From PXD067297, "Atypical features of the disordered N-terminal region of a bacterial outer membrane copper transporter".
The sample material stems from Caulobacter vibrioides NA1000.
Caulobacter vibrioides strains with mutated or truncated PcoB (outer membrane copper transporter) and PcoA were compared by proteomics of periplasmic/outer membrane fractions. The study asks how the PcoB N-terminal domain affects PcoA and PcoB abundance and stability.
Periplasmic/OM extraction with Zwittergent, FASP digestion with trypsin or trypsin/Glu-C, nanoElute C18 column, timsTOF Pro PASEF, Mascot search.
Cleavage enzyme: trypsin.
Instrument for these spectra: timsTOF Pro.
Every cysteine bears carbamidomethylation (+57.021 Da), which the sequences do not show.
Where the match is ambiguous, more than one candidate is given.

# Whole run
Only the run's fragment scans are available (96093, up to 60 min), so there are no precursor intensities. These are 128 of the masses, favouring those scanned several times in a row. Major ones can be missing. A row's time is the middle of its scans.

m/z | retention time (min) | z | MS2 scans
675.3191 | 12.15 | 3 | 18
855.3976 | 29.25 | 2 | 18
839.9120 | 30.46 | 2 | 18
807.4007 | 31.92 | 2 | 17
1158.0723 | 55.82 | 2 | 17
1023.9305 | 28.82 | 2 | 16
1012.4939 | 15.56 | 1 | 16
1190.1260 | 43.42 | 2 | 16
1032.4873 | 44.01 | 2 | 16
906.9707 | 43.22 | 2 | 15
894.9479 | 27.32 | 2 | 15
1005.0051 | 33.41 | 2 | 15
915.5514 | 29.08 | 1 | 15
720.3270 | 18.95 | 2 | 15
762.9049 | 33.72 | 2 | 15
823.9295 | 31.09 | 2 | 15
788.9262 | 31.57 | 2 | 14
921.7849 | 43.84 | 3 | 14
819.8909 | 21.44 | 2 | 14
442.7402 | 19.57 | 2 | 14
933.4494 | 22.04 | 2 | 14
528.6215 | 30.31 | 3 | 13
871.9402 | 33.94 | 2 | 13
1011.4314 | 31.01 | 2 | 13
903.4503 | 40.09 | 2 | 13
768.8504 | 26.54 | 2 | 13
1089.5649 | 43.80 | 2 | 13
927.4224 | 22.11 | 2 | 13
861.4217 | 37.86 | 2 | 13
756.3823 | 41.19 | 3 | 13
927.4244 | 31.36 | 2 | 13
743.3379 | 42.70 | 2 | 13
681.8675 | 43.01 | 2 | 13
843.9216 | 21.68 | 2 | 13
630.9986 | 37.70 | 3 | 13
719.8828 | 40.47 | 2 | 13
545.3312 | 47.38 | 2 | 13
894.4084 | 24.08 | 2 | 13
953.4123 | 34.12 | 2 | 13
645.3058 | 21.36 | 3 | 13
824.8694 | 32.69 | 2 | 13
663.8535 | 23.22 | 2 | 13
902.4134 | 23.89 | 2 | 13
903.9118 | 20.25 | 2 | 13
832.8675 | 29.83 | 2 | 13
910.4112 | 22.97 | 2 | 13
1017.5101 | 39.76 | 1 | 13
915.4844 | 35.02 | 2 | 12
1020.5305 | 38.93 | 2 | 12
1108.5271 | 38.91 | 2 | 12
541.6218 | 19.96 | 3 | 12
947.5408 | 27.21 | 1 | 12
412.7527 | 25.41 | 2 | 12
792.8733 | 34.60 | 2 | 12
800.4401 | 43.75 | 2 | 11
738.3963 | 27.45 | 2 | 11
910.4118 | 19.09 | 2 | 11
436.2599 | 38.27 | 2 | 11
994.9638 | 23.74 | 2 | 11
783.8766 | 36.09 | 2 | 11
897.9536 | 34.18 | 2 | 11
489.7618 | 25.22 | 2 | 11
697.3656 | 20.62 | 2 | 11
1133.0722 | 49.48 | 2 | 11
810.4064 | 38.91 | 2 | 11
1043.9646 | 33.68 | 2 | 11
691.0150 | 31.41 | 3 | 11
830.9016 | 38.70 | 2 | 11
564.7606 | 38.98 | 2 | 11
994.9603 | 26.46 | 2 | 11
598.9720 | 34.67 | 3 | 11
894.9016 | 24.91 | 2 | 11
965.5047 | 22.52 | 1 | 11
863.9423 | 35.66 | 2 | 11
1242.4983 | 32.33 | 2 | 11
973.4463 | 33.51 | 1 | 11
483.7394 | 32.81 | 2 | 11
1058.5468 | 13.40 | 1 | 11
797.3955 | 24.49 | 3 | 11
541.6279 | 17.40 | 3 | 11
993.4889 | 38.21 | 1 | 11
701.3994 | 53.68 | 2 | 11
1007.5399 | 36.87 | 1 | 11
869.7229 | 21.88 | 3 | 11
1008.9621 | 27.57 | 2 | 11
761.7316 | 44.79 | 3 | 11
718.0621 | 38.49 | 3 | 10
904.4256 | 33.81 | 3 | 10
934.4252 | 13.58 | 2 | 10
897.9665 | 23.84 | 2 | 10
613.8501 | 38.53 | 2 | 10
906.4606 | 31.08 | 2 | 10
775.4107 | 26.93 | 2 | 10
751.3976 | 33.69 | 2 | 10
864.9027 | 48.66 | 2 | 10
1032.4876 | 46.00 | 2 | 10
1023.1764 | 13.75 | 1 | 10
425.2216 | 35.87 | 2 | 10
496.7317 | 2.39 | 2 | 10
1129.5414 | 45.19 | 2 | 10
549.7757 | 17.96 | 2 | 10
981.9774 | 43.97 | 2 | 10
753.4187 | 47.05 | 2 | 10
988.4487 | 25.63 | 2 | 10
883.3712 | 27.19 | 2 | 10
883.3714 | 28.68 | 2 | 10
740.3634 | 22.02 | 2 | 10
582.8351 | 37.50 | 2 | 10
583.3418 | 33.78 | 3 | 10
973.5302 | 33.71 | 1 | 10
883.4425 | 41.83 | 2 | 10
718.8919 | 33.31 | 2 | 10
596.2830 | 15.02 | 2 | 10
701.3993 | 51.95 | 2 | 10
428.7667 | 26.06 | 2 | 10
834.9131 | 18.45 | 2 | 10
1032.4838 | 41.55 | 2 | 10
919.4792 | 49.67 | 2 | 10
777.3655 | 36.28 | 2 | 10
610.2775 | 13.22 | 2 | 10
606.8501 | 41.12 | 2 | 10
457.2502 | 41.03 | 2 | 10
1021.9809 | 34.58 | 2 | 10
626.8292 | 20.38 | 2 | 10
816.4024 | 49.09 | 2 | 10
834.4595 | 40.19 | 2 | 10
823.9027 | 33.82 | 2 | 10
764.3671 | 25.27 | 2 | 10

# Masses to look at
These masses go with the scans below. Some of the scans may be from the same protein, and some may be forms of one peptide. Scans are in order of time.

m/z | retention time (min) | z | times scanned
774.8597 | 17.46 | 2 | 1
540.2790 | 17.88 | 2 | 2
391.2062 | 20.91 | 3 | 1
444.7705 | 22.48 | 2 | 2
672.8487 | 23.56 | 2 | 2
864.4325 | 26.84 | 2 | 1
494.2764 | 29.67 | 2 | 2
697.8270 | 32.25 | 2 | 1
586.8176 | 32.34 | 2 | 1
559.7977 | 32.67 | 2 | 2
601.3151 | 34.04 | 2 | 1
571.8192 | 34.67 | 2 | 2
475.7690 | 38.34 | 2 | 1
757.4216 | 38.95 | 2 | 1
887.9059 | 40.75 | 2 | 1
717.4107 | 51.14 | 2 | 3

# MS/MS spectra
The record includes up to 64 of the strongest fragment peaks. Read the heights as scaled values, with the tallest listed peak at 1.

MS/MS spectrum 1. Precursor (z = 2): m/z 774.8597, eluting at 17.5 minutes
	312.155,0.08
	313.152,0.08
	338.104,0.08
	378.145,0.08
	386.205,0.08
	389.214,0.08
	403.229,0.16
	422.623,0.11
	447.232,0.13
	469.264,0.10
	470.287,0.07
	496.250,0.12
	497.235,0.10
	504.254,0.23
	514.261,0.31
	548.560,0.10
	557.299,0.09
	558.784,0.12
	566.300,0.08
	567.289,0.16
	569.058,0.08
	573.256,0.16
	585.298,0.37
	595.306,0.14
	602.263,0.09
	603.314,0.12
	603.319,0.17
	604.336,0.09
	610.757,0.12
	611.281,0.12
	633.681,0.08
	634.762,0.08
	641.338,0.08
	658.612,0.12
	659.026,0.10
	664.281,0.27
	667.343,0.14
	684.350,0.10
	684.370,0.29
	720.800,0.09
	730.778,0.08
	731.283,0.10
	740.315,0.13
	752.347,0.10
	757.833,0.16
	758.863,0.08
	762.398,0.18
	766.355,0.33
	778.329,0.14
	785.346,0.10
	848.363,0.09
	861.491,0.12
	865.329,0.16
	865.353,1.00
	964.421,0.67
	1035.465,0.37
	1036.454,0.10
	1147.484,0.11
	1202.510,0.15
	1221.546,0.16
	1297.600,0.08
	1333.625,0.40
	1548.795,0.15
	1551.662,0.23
Ranking: {"TNLGQAVSNCGNGTR": "firm, 99%"}
Source protein: TonB-dependent receptor (CCNA_02895, A0A0H3CBQ7)
Peak annotations: 312.155 b3-NH3 | 386.205 b4 | 447.232 y4 | 496.250 b5-H2O | 497.235 b5-NH3 | 504.254 y5 | 514.261 b5 | 567.289 b6-H2O | 573.256 y11-H2O^2 | 585.298 b6 | 602.263 y12-NH3^2 | 664.281 y6 | 667.343 b7-NH3 | 684.370 b7 | 766.355 p-NH3^2 | 778.329 y7 | 865.353 y8 | 964.421 y9 | 1035.465 y10 | 1202.510 y12-H2O | 1333.625 y13

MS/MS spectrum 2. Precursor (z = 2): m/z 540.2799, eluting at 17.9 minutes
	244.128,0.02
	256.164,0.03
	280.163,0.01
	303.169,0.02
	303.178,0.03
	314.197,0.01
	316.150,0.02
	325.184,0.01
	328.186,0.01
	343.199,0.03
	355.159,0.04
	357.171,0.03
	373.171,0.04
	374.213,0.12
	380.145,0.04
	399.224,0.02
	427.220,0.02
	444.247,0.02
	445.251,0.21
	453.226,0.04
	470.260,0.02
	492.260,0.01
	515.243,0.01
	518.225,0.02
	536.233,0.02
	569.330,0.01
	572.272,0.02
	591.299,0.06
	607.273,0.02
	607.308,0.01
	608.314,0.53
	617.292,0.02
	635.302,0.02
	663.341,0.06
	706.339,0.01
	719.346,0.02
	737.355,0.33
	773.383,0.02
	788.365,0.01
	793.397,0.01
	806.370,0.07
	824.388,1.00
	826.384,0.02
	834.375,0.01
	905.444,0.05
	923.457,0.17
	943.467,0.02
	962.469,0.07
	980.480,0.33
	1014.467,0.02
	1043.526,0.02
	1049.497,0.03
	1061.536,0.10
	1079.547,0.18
Ranking: {"VGVSEYAAQR": "firm, 99%"}
Source protein: Phosphonates import ATP-binding protein PhnC (phnC, Q9AB70)
Peak annotations: 244.128 int(GVS) | 256.164 b3 | 303.178 y2 | 316.150 int(VSE) | 325.184 b4-H2O | 343.199 b4 | 373.171 int(GVSE) | 374.213 y3 | 380.145 int(SEY) | 445.251 y4 | 453.226 y8-H2O^2 | 607.308 a6 | 608.314 y5 | 617.292 b6-H2O | 635.302 b6 | 706.339 b7 | 719.346 y6-H2O | 737.355 y6 | 806.370 y7-H2O | 824.388 y7 | 923.457 y8 | 962.469 y9-H2O | 980.480 y9 | 1079.547 p

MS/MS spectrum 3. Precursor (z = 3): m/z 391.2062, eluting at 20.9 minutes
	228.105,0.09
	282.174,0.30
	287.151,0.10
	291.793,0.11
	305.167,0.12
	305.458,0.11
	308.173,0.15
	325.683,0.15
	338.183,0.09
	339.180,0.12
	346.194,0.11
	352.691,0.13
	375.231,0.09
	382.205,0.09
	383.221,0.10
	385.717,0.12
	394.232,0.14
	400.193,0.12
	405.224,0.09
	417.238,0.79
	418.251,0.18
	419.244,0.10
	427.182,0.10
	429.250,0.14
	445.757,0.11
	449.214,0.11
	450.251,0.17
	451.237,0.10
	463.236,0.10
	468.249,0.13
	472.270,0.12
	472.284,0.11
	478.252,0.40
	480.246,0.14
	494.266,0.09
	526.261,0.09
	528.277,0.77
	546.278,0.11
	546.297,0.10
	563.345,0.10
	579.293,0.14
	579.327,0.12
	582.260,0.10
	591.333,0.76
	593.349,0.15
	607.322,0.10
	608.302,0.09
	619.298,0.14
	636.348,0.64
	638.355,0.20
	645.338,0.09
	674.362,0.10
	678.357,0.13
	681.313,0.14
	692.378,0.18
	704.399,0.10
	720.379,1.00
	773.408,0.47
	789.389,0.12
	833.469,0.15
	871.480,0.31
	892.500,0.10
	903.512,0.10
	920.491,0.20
Ranking: {"VMAPHGLQYR": "good, 90%"}
Source protein: TonB-dependent receptor (CCNA_02895, A0A0H3CBQ7)
Peak annotations: 338.183 y2 | 449.214 y3-NH3 | 579.327 y4 | 636.348 y5 | 773.408 y6

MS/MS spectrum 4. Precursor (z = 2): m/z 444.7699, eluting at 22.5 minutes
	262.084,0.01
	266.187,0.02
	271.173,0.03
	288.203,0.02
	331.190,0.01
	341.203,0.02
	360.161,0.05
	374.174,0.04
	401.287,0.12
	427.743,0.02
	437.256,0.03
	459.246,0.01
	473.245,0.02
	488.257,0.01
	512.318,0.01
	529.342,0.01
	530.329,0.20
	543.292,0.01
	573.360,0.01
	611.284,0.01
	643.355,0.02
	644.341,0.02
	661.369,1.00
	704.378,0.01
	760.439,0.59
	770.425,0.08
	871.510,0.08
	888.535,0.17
Ranking: {"KVMEILR": "firm, 99%"}
Source protein: Phosphonates import ATP-binding protein PhnC (phnC, Q9AB70)
Peak annotations: 271.173 y2-NH3 | 288.203 y2 | 331.190 y5^2 | 341.203 b3-H2O | 360.161 int(VME) | 374.174 int(MEI) | 401.287 y3 | 473.245 int(VMEI) | 488.257 b4 | 512.318 y4-H2O | 530.329 y4 | 643.355 y5-H2O | 644.341 y5-NH3 | 661.369 y5 | 760.439 y6 | 888.535 p

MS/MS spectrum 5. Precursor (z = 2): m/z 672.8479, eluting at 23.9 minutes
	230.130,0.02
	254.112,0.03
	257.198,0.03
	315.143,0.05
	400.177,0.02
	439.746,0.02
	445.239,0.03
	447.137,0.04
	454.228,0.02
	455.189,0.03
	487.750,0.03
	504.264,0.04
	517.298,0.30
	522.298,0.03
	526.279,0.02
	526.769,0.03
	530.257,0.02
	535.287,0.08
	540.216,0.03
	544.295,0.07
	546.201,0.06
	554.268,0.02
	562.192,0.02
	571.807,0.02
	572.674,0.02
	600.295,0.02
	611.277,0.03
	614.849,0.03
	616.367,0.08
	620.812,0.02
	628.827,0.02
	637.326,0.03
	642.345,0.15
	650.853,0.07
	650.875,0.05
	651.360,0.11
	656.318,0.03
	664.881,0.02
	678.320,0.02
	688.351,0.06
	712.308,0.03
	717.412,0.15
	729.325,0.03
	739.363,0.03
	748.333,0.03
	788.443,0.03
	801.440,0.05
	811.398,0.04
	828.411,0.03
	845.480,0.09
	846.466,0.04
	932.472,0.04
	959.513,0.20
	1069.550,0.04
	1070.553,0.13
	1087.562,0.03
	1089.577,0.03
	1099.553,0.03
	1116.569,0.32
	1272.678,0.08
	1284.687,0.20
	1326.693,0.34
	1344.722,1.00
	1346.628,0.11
Ranking: {"AWQNGATVPSSVK": "firm, 99%"}
Source protein: TonB-dependent receptor (CCNA_02895, A0A0H3CBQ7)
Peak annotations: 230.130 a2 | 517.298 y5 | 535.287 y11-H2O^2 | 540.216 b5-NH3 | 544.295 y11^2 | 616.367 y6 | 628.827 y12-NH3^2 | 637.326 y12^2 | 712.308 b7-NH3 | 717.412 y7 | 729.325 b7 | 788.443 y8 | 828.411 b8 | 845.480 y9 | 959.513 y10 | 1069.550 y11-H2O | 1070.553 y11-NH3 | 1087.562 y11
Probably co-isolated: SDDEVIFQHTR, charge 2, m/z 673.82; its peaks: 447.137 b4 | 546.201 b5 | 688.351 y5 | 801.440 y6

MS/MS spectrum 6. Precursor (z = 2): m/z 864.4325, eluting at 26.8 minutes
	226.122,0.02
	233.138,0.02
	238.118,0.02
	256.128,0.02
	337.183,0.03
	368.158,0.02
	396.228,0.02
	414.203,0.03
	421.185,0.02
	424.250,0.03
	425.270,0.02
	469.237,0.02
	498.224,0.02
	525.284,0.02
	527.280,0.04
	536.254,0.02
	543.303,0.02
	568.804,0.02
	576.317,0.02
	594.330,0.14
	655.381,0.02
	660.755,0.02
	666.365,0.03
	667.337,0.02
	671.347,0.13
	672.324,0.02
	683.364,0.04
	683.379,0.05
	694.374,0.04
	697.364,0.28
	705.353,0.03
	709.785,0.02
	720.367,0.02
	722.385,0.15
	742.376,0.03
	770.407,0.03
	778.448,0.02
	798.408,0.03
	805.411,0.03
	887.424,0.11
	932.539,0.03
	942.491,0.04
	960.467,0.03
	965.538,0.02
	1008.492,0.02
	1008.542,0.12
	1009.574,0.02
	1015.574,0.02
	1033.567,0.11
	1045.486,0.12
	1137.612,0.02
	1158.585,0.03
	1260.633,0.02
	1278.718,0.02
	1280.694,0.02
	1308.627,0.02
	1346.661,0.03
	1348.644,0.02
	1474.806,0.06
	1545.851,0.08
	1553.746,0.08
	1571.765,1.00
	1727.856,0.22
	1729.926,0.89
Ranking: {"GVPQSTLSATDPDVGAGR": "firm, 99%"}
Source protein: TonB-dependent receptor (CCNA_02895, A0A0H3CBQ7)
Peak annotations: 414.203 int(PQST) | 469.237 b5 | 527.280 int(PQSTL) | 655.381 a7 | 671.347 y7 | 683.379 b7 | 770.407 b8 | 887.424 y9 | 942.491 b10 | 1045.486 y11 | 1158.585 y12 | 1346.661 y14 | 1553.746 b17 | 1571.765 y16 | 1727.856 p

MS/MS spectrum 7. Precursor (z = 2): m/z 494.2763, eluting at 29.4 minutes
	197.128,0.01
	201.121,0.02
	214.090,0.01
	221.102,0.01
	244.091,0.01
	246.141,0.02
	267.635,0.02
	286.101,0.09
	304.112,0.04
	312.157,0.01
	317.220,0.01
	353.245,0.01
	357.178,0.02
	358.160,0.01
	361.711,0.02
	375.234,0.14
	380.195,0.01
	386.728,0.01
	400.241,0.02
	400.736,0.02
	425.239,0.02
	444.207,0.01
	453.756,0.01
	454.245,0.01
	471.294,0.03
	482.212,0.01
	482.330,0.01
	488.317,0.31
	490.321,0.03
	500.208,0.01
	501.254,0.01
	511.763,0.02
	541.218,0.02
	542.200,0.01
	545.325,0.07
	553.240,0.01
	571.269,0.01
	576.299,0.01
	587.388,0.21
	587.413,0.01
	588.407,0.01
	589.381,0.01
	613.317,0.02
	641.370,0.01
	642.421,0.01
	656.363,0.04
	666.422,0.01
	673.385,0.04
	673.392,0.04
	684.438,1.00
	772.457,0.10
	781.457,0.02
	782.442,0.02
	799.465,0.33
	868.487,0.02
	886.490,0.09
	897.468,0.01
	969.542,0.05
Ranking: {"TSDPVLSIR": "firm, 99%"}
Source protein: Phosphonates import ATP-binding protein PhnC (phnC, Q9AB70)
Peak annotations: 197.128 int(PV) | 201.121 int(LS) | 286.101 b3-H2O | 304.112 b3 | 312.157 int(DPV) | 375.234 y3 | 400.241 y7^2 | 425.239 int(DPVL) | 471.294 y4-NH3 | 488.317 y4 | 587.388 y5 | 613.317 b6 | 666.422 y6-H2O | 684.438 y6 | 781.457 y7-H2O | 782.442 y7-NH3 | 799.465 y7 | 868.487 y8-H2O | 886.490 y8
Probably co-isolated: TDVQDIIGK, charge 2, m/z 494.77; its peaks: 317.220 y3 | 444.207 b4 | 545.325 y5 | 673.385 y6 | 772.457 y7

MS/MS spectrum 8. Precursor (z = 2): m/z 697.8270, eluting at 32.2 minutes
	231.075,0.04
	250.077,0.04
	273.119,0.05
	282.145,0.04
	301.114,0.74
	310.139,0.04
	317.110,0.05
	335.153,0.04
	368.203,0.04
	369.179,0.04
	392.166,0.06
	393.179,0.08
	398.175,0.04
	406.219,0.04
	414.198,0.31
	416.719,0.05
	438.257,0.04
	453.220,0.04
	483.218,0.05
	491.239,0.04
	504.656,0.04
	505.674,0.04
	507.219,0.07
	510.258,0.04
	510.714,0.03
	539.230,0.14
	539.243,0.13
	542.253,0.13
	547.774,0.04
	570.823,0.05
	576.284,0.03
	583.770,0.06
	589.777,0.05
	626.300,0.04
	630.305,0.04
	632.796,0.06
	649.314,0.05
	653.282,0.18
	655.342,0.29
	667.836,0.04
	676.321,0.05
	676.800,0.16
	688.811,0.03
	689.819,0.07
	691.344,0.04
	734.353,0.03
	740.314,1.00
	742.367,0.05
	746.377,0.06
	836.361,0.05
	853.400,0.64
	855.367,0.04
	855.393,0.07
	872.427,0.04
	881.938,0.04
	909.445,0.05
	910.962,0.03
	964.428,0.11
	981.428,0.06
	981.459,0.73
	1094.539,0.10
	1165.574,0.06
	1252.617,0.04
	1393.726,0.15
Ranking: {"NDAIQISNFGCR": "firm, 99%"}
Source protein: TonB-dependent receptor (CCNA_02895, A0A0H3CBQ7)
Peak annotations: 273.119 a3 | 301.114 b3 | 335.153 y2 | 392.166 y3 | 414.198 b4 | 491.239 y8^2 | 539.243 y4 | 542.253 b5 | 547.774 y9^2 | 653.282 y5 | 655.342 b6 | 740.314 y6 | 742.367 b7 | 836.361 y7-NH3 | 853.400 y7 | 964.428 y8-NH3 | 981.459 y8 | 1094.539 y9 | 1165.574 y10

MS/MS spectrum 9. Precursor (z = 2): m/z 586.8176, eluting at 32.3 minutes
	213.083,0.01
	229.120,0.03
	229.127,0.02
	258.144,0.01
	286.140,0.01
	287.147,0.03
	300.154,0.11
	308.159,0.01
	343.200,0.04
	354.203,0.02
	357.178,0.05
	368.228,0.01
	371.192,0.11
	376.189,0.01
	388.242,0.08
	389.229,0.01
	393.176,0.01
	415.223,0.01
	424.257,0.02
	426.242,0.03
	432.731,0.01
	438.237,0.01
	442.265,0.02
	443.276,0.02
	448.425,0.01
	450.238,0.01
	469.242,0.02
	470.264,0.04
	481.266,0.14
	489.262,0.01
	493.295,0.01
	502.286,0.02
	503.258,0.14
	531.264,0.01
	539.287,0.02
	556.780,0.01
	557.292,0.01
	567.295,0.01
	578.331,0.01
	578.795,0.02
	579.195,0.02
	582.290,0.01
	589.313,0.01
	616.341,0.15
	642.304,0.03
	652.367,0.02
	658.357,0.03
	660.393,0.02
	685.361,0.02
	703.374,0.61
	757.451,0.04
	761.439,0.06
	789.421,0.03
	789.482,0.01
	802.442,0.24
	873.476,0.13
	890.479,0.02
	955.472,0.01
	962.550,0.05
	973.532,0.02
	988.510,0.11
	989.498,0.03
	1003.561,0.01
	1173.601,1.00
Ranking: {"ALDAVSLDVNR": "firm, 99%"}
Source protein: Phosphonates import ATP-binding protein PhnC (phnC, Q9AB70)
Peak annotations: 229.120 int(LD) | 258.144 int(AVS) | 286.140 int(DAV) | 300.154 b3 | 343.200 a4 | 371.192 b4 | 442.265 a5 | 470.264 b5 | 503.258 y4 | 539.287 b6-H2O | 557.292 b6 | 616.341 y5 | 652.367 b7-H2O | 685.361 y6-H2O | 703.374 y6 | 802.442 y7 | 873.476 y8 | 988.510 y9

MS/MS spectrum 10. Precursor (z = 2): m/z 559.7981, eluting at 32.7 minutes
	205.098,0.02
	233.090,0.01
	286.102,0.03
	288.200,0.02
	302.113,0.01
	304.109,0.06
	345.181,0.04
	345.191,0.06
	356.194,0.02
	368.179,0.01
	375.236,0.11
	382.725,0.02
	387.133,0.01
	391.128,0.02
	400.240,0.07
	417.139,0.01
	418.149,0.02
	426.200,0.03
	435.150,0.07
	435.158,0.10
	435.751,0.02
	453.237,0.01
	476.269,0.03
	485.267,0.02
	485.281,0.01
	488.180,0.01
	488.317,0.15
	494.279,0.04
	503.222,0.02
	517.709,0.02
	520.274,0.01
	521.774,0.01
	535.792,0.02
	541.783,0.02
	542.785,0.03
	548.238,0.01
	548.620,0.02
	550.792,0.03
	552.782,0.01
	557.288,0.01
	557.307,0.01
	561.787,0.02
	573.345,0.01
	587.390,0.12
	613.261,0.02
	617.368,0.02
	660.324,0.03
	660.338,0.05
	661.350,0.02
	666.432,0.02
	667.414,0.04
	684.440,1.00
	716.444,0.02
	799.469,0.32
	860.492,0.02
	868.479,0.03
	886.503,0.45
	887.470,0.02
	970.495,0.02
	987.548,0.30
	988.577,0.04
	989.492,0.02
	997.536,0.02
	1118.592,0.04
Relative to scan 7, the neutral mass is about 131.04 Da heavier. The peaks in common include scan 7's y3, y4, y5, y6, y7, y7^2 and y8. Moved by the same mass: scan 7's b3 to 435.158 (b4 here).
Ranking: {"MTSDPVLSIR": "firm, 99%"}
Source protein: Phosphonates import ATP-binding protein PhnC (phnC, Q9AB70)
Peak annotations: 205.098 a2 | 288.200 y2 | 302.113 b3-H2O | 375.236 y3 | 400.240 y7^2 | 417.139 b4-H2O | 435.158 b4 | 485.267 y9-H2O^2 | 488.317 y4 | 494.279 y9^2 | 550.792 p-H2O^2 | 587.390 y5 | 613.261 b6-H2O | 666.432 y6-H2O | 667.414 y6-NH3 | 684.440 y6 | 799.469 y7 | 868.479 y8-H2O | 886.503 y8 | 987.548 y9 | 1118.592 p

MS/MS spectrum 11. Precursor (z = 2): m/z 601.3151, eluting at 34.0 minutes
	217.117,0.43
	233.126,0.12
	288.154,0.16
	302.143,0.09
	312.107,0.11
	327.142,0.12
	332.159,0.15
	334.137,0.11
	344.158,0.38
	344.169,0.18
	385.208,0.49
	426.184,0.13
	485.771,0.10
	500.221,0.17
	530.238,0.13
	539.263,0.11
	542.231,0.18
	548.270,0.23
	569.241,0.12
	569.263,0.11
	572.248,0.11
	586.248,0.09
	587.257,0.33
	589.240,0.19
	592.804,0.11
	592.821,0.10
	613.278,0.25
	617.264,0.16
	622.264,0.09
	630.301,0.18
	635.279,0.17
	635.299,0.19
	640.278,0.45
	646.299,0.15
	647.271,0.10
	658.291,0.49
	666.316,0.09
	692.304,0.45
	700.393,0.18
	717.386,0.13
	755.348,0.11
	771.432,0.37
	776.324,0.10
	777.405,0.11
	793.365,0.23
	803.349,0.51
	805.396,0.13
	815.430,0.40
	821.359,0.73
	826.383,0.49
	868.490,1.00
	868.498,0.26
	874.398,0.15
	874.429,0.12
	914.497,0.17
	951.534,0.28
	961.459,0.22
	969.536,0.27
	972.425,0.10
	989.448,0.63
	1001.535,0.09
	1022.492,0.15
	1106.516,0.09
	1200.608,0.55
Ranking: {"TMTPPDIGLTR": "good, 90%"}
Source protein: TonB-dependent receptor (CCNA_02895, A0A0H3CBQ7)
Peak annotations: 334.137 b3 | 592.804 p-NH3^2 | 771.432 y7 | 868.490 y8 | 951.534 y9-H2O | 969.536 y9

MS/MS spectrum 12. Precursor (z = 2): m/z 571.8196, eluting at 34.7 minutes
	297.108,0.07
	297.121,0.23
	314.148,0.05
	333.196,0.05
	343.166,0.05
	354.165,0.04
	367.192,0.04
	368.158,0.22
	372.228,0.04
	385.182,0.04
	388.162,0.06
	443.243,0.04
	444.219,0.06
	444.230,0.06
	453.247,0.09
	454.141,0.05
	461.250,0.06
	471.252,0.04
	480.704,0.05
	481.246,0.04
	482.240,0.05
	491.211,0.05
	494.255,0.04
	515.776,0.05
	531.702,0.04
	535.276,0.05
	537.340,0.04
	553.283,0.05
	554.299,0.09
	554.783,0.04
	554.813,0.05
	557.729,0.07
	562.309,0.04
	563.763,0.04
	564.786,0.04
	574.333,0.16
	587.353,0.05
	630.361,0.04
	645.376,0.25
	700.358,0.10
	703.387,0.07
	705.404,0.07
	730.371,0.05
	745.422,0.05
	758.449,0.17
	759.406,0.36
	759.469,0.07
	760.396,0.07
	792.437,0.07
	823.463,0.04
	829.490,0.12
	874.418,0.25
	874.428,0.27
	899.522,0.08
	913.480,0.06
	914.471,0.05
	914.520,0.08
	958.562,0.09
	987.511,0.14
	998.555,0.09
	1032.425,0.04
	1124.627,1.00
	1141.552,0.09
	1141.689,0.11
Ranking: {"QGQALALQWK": "firm, 99%"}
Source protein: TonB-dependent receptor (CCNA_02895, A0A0H3CBQ7)
Peak annotations: 297.121 b3-NH3 | 314.148 b3 | 333.196 y2 | 368.158 b4-NH3 | 385.182 b4 | 443.243 y3-H2O | 444.219 y3-NH3 | 461.250 y3 | 481.246 b5-NH3 | 574.333 y4 | 645.376 y5 | 758.449 y6 | 792.437 b8-H2O | 829.490 y7

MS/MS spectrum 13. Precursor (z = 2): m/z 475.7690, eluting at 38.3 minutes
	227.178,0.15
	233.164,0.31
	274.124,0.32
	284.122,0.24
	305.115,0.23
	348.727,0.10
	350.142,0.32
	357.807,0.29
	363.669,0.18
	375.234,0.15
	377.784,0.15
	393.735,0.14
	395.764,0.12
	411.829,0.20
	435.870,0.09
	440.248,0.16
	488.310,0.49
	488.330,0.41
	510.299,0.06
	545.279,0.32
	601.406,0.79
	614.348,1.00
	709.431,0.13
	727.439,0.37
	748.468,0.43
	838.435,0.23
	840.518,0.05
Ranking: {"SDFLLTVR": "firm, 99%"}
Source protein: TonB-dependent receptor (CCNA_02895, A0A0H3CBQ7)
Peak annotations: 350.142 b3 | 375.234 y3 | 488.310 y4 | 601.406 y5 | 748.468 y6

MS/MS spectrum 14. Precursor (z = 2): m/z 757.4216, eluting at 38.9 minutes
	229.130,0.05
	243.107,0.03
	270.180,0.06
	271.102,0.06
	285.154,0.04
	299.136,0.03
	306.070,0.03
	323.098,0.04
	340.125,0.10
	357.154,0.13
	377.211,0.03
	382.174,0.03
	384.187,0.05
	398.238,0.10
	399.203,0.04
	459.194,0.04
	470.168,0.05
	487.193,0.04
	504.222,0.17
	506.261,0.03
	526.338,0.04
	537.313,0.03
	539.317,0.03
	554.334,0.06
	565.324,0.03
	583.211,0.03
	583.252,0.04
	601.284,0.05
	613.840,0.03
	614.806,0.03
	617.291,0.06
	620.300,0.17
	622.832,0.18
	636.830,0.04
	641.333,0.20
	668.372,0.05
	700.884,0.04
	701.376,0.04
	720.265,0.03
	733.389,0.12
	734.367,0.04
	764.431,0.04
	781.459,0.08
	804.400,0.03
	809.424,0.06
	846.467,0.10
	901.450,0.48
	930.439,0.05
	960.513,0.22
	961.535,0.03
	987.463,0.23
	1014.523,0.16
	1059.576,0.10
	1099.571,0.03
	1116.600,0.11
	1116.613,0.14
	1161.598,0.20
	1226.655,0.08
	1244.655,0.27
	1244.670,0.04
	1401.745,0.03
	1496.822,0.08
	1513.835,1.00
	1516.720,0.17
Ranking: {"IGVQGVNLLNETTR": "firm, 99%"}
Source protein: TonB-dependent receptor (CCNA_02895, A0A0H3CBQ7)
Peak annotations: 270.180 b3 | 285.154 int(GVQ) | 377.211 y3 | 398.238 b4 | 506.261 y4 | 526.338 a6 | 537.313 b6-NH3 | 554.334 b6 | 620.300 y5 | 622.832 y11^2 | 668.372 b7 | 700.884 y13^2 | 733.389 y6 | 764.431 b8-NH3 | 781.459 b8 | 846.467 y7 | 960.513 y8 | 1059.576 y9 | 1099.571 y10-NH3 | 1116.600 y10 | 1226.655 y11-H2O | 1244.655 y11 | 1513.835 p

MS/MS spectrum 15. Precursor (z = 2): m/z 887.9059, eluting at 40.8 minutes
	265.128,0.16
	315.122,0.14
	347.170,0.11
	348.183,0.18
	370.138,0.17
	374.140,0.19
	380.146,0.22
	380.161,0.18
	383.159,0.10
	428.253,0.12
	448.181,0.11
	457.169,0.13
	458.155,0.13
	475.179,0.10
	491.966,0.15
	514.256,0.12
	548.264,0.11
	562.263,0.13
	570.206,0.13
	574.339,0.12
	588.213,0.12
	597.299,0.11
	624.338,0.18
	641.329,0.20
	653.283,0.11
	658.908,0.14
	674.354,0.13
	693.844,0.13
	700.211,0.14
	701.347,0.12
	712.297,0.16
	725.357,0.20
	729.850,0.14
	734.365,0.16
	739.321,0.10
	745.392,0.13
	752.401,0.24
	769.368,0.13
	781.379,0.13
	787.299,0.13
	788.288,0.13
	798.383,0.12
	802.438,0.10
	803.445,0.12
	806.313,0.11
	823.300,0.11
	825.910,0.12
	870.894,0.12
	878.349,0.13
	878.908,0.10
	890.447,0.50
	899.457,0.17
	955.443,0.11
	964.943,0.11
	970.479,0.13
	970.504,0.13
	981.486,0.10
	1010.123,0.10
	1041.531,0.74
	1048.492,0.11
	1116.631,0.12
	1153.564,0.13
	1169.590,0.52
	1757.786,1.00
Ranking: {"SNDGTMQAAFQYLNSK": "firm, 99%"}
Source protein: TonB-dependent receptor (CCNA_02895, A0A0H3CBQ7)
Peak annotations: 347.170 int(AFQ) | 348.183 y3 | 457.169 b5-H2O | 458.155 b5-NH3 | 475.179 b5 | 588.213 b6-H2O | 624.338 y5 | 701.347 y12^2 | 729.850 y13^2 | 752.401 y6 | 787.299 b8-H2O | 788.288 b8-NH3 | 878.908 p-H2O^2 | 899.457 y7 | 970.504 y8 | 1041.531 y9 | 1169.590 y10

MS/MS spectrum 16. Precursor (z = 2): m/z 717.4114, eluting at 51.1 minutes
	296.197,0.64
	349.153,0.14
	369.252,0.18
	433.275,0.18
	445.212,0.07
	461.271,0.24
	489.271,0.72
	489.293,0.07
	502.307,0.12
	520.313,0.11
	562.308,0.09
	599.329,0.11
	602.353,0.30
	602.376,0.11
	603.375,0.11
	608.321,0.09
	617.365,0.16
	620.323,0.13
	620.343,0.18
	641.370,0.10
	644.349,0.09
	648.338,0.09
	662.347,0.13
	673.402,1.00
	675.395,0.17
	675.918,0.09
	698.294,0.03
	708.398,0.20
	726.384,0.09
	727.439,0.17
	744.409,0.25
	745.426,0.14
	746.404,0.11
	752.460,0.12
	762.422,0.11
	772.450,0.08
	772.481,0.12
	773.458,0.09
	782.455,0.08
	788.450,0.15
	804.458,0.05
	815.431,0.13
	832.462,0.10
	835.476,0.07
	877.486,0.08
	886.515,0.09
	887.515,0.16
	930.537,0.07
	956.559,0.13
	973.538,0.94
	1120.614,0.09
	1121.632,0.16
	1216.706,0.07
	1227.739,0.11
Ranking: {"LSLFSNVALGSLGR": "firm, 99%"}
Source protein: Phosphonates import ATP-binding protein PhnC (phnC, Q9AB70)
Peak annotations: 296.197 b3-H2O | 349.153 int(FSN) | 461.271 b4 | 489.271 y5 | 602.353 y6 | 644.349 b6-H2O | 662.347 b6 | 673.402 y7 | 708.398 p-H2O^2 | 772.481 y8 | 804.458 a8 | 815.431 b8-NH3 | 832.462 b8 | 886.515 y9 | 973.538 y10 | 1120.614 y11

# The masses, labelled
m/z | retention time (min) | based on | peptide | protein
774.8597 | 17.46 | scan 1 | TNLGQAVSNCGNGTR | TonB-dependent receptor (A0A0H3CBQ7)
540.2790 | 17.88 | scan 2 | VGVSEYAAQR | phnC
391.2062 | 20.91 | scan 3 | VMAPHGLQYR | TonB-dependent receptor (A0A0H3CBQ7)
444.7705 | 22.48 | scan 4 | KVMEILR | phnC
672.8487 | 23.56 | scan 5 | AWQNGATVPSSVK | TonB-dependent receptor (A0A0H3CBQ7)
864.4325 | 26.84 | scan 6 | GVPQSTLSATDPDVGAGR | TonB-dependent receptor (A0A0H3CBQ7)
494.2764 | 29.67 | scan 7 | TSDPVLSIR | phnC
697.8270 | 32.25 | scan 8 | NDAIQISNFGCR | TonB-dependent receptor (A0A0H3CBQ7)
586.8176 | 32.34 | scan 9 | ALDAVSLDVNR | phnC
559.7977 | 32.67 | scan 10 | MTSDPVLSIR | phnC
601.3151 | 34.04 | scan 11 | TMTPPDIGLTR | TonB-dependent receptor (A0A0H3CBQ7)
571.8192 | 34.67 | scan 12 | QGQALALQWK | TonB-dependent receptor (A0A0H3CBQ7)
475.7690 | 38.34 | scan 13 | SDFLLTVR | TonB-dependent receptor (A0A0H3CBQ7)
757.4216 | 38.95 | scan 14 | IGVQGVNLLNETTR | TonB-dependent receptor (A0A0H3CBQ7)
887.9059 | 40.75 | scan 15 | SNDGTMQAAFQYLNSK | TonB-dependent receptor (A0A0H3CBQ7)
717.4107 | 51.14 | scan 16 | LSLFSNVALGSLGR | phnC

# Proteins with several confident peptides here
- Scans 1, 3, 5, 6, 8, 11, 12, 13, 14 and 15: 10 peptides of TonB-dependent receptor (CCNA_02895, A0A0H3CBQ7). These scans cover residues 245-271, 291-316, 752-764, 778-787, 793-803, 934-951, 991-998 and 1029-1042 of its 1073 residues.
- Scans 2, 4, 7, 9, 10 and 16: 6 peptides of Phosphonates import ATP-binding protein PhnC (phnC, Q9AB70). These scans cover residues 1-10, 21-31, 102-115, 141-150 and 191-197 of its 264 residues.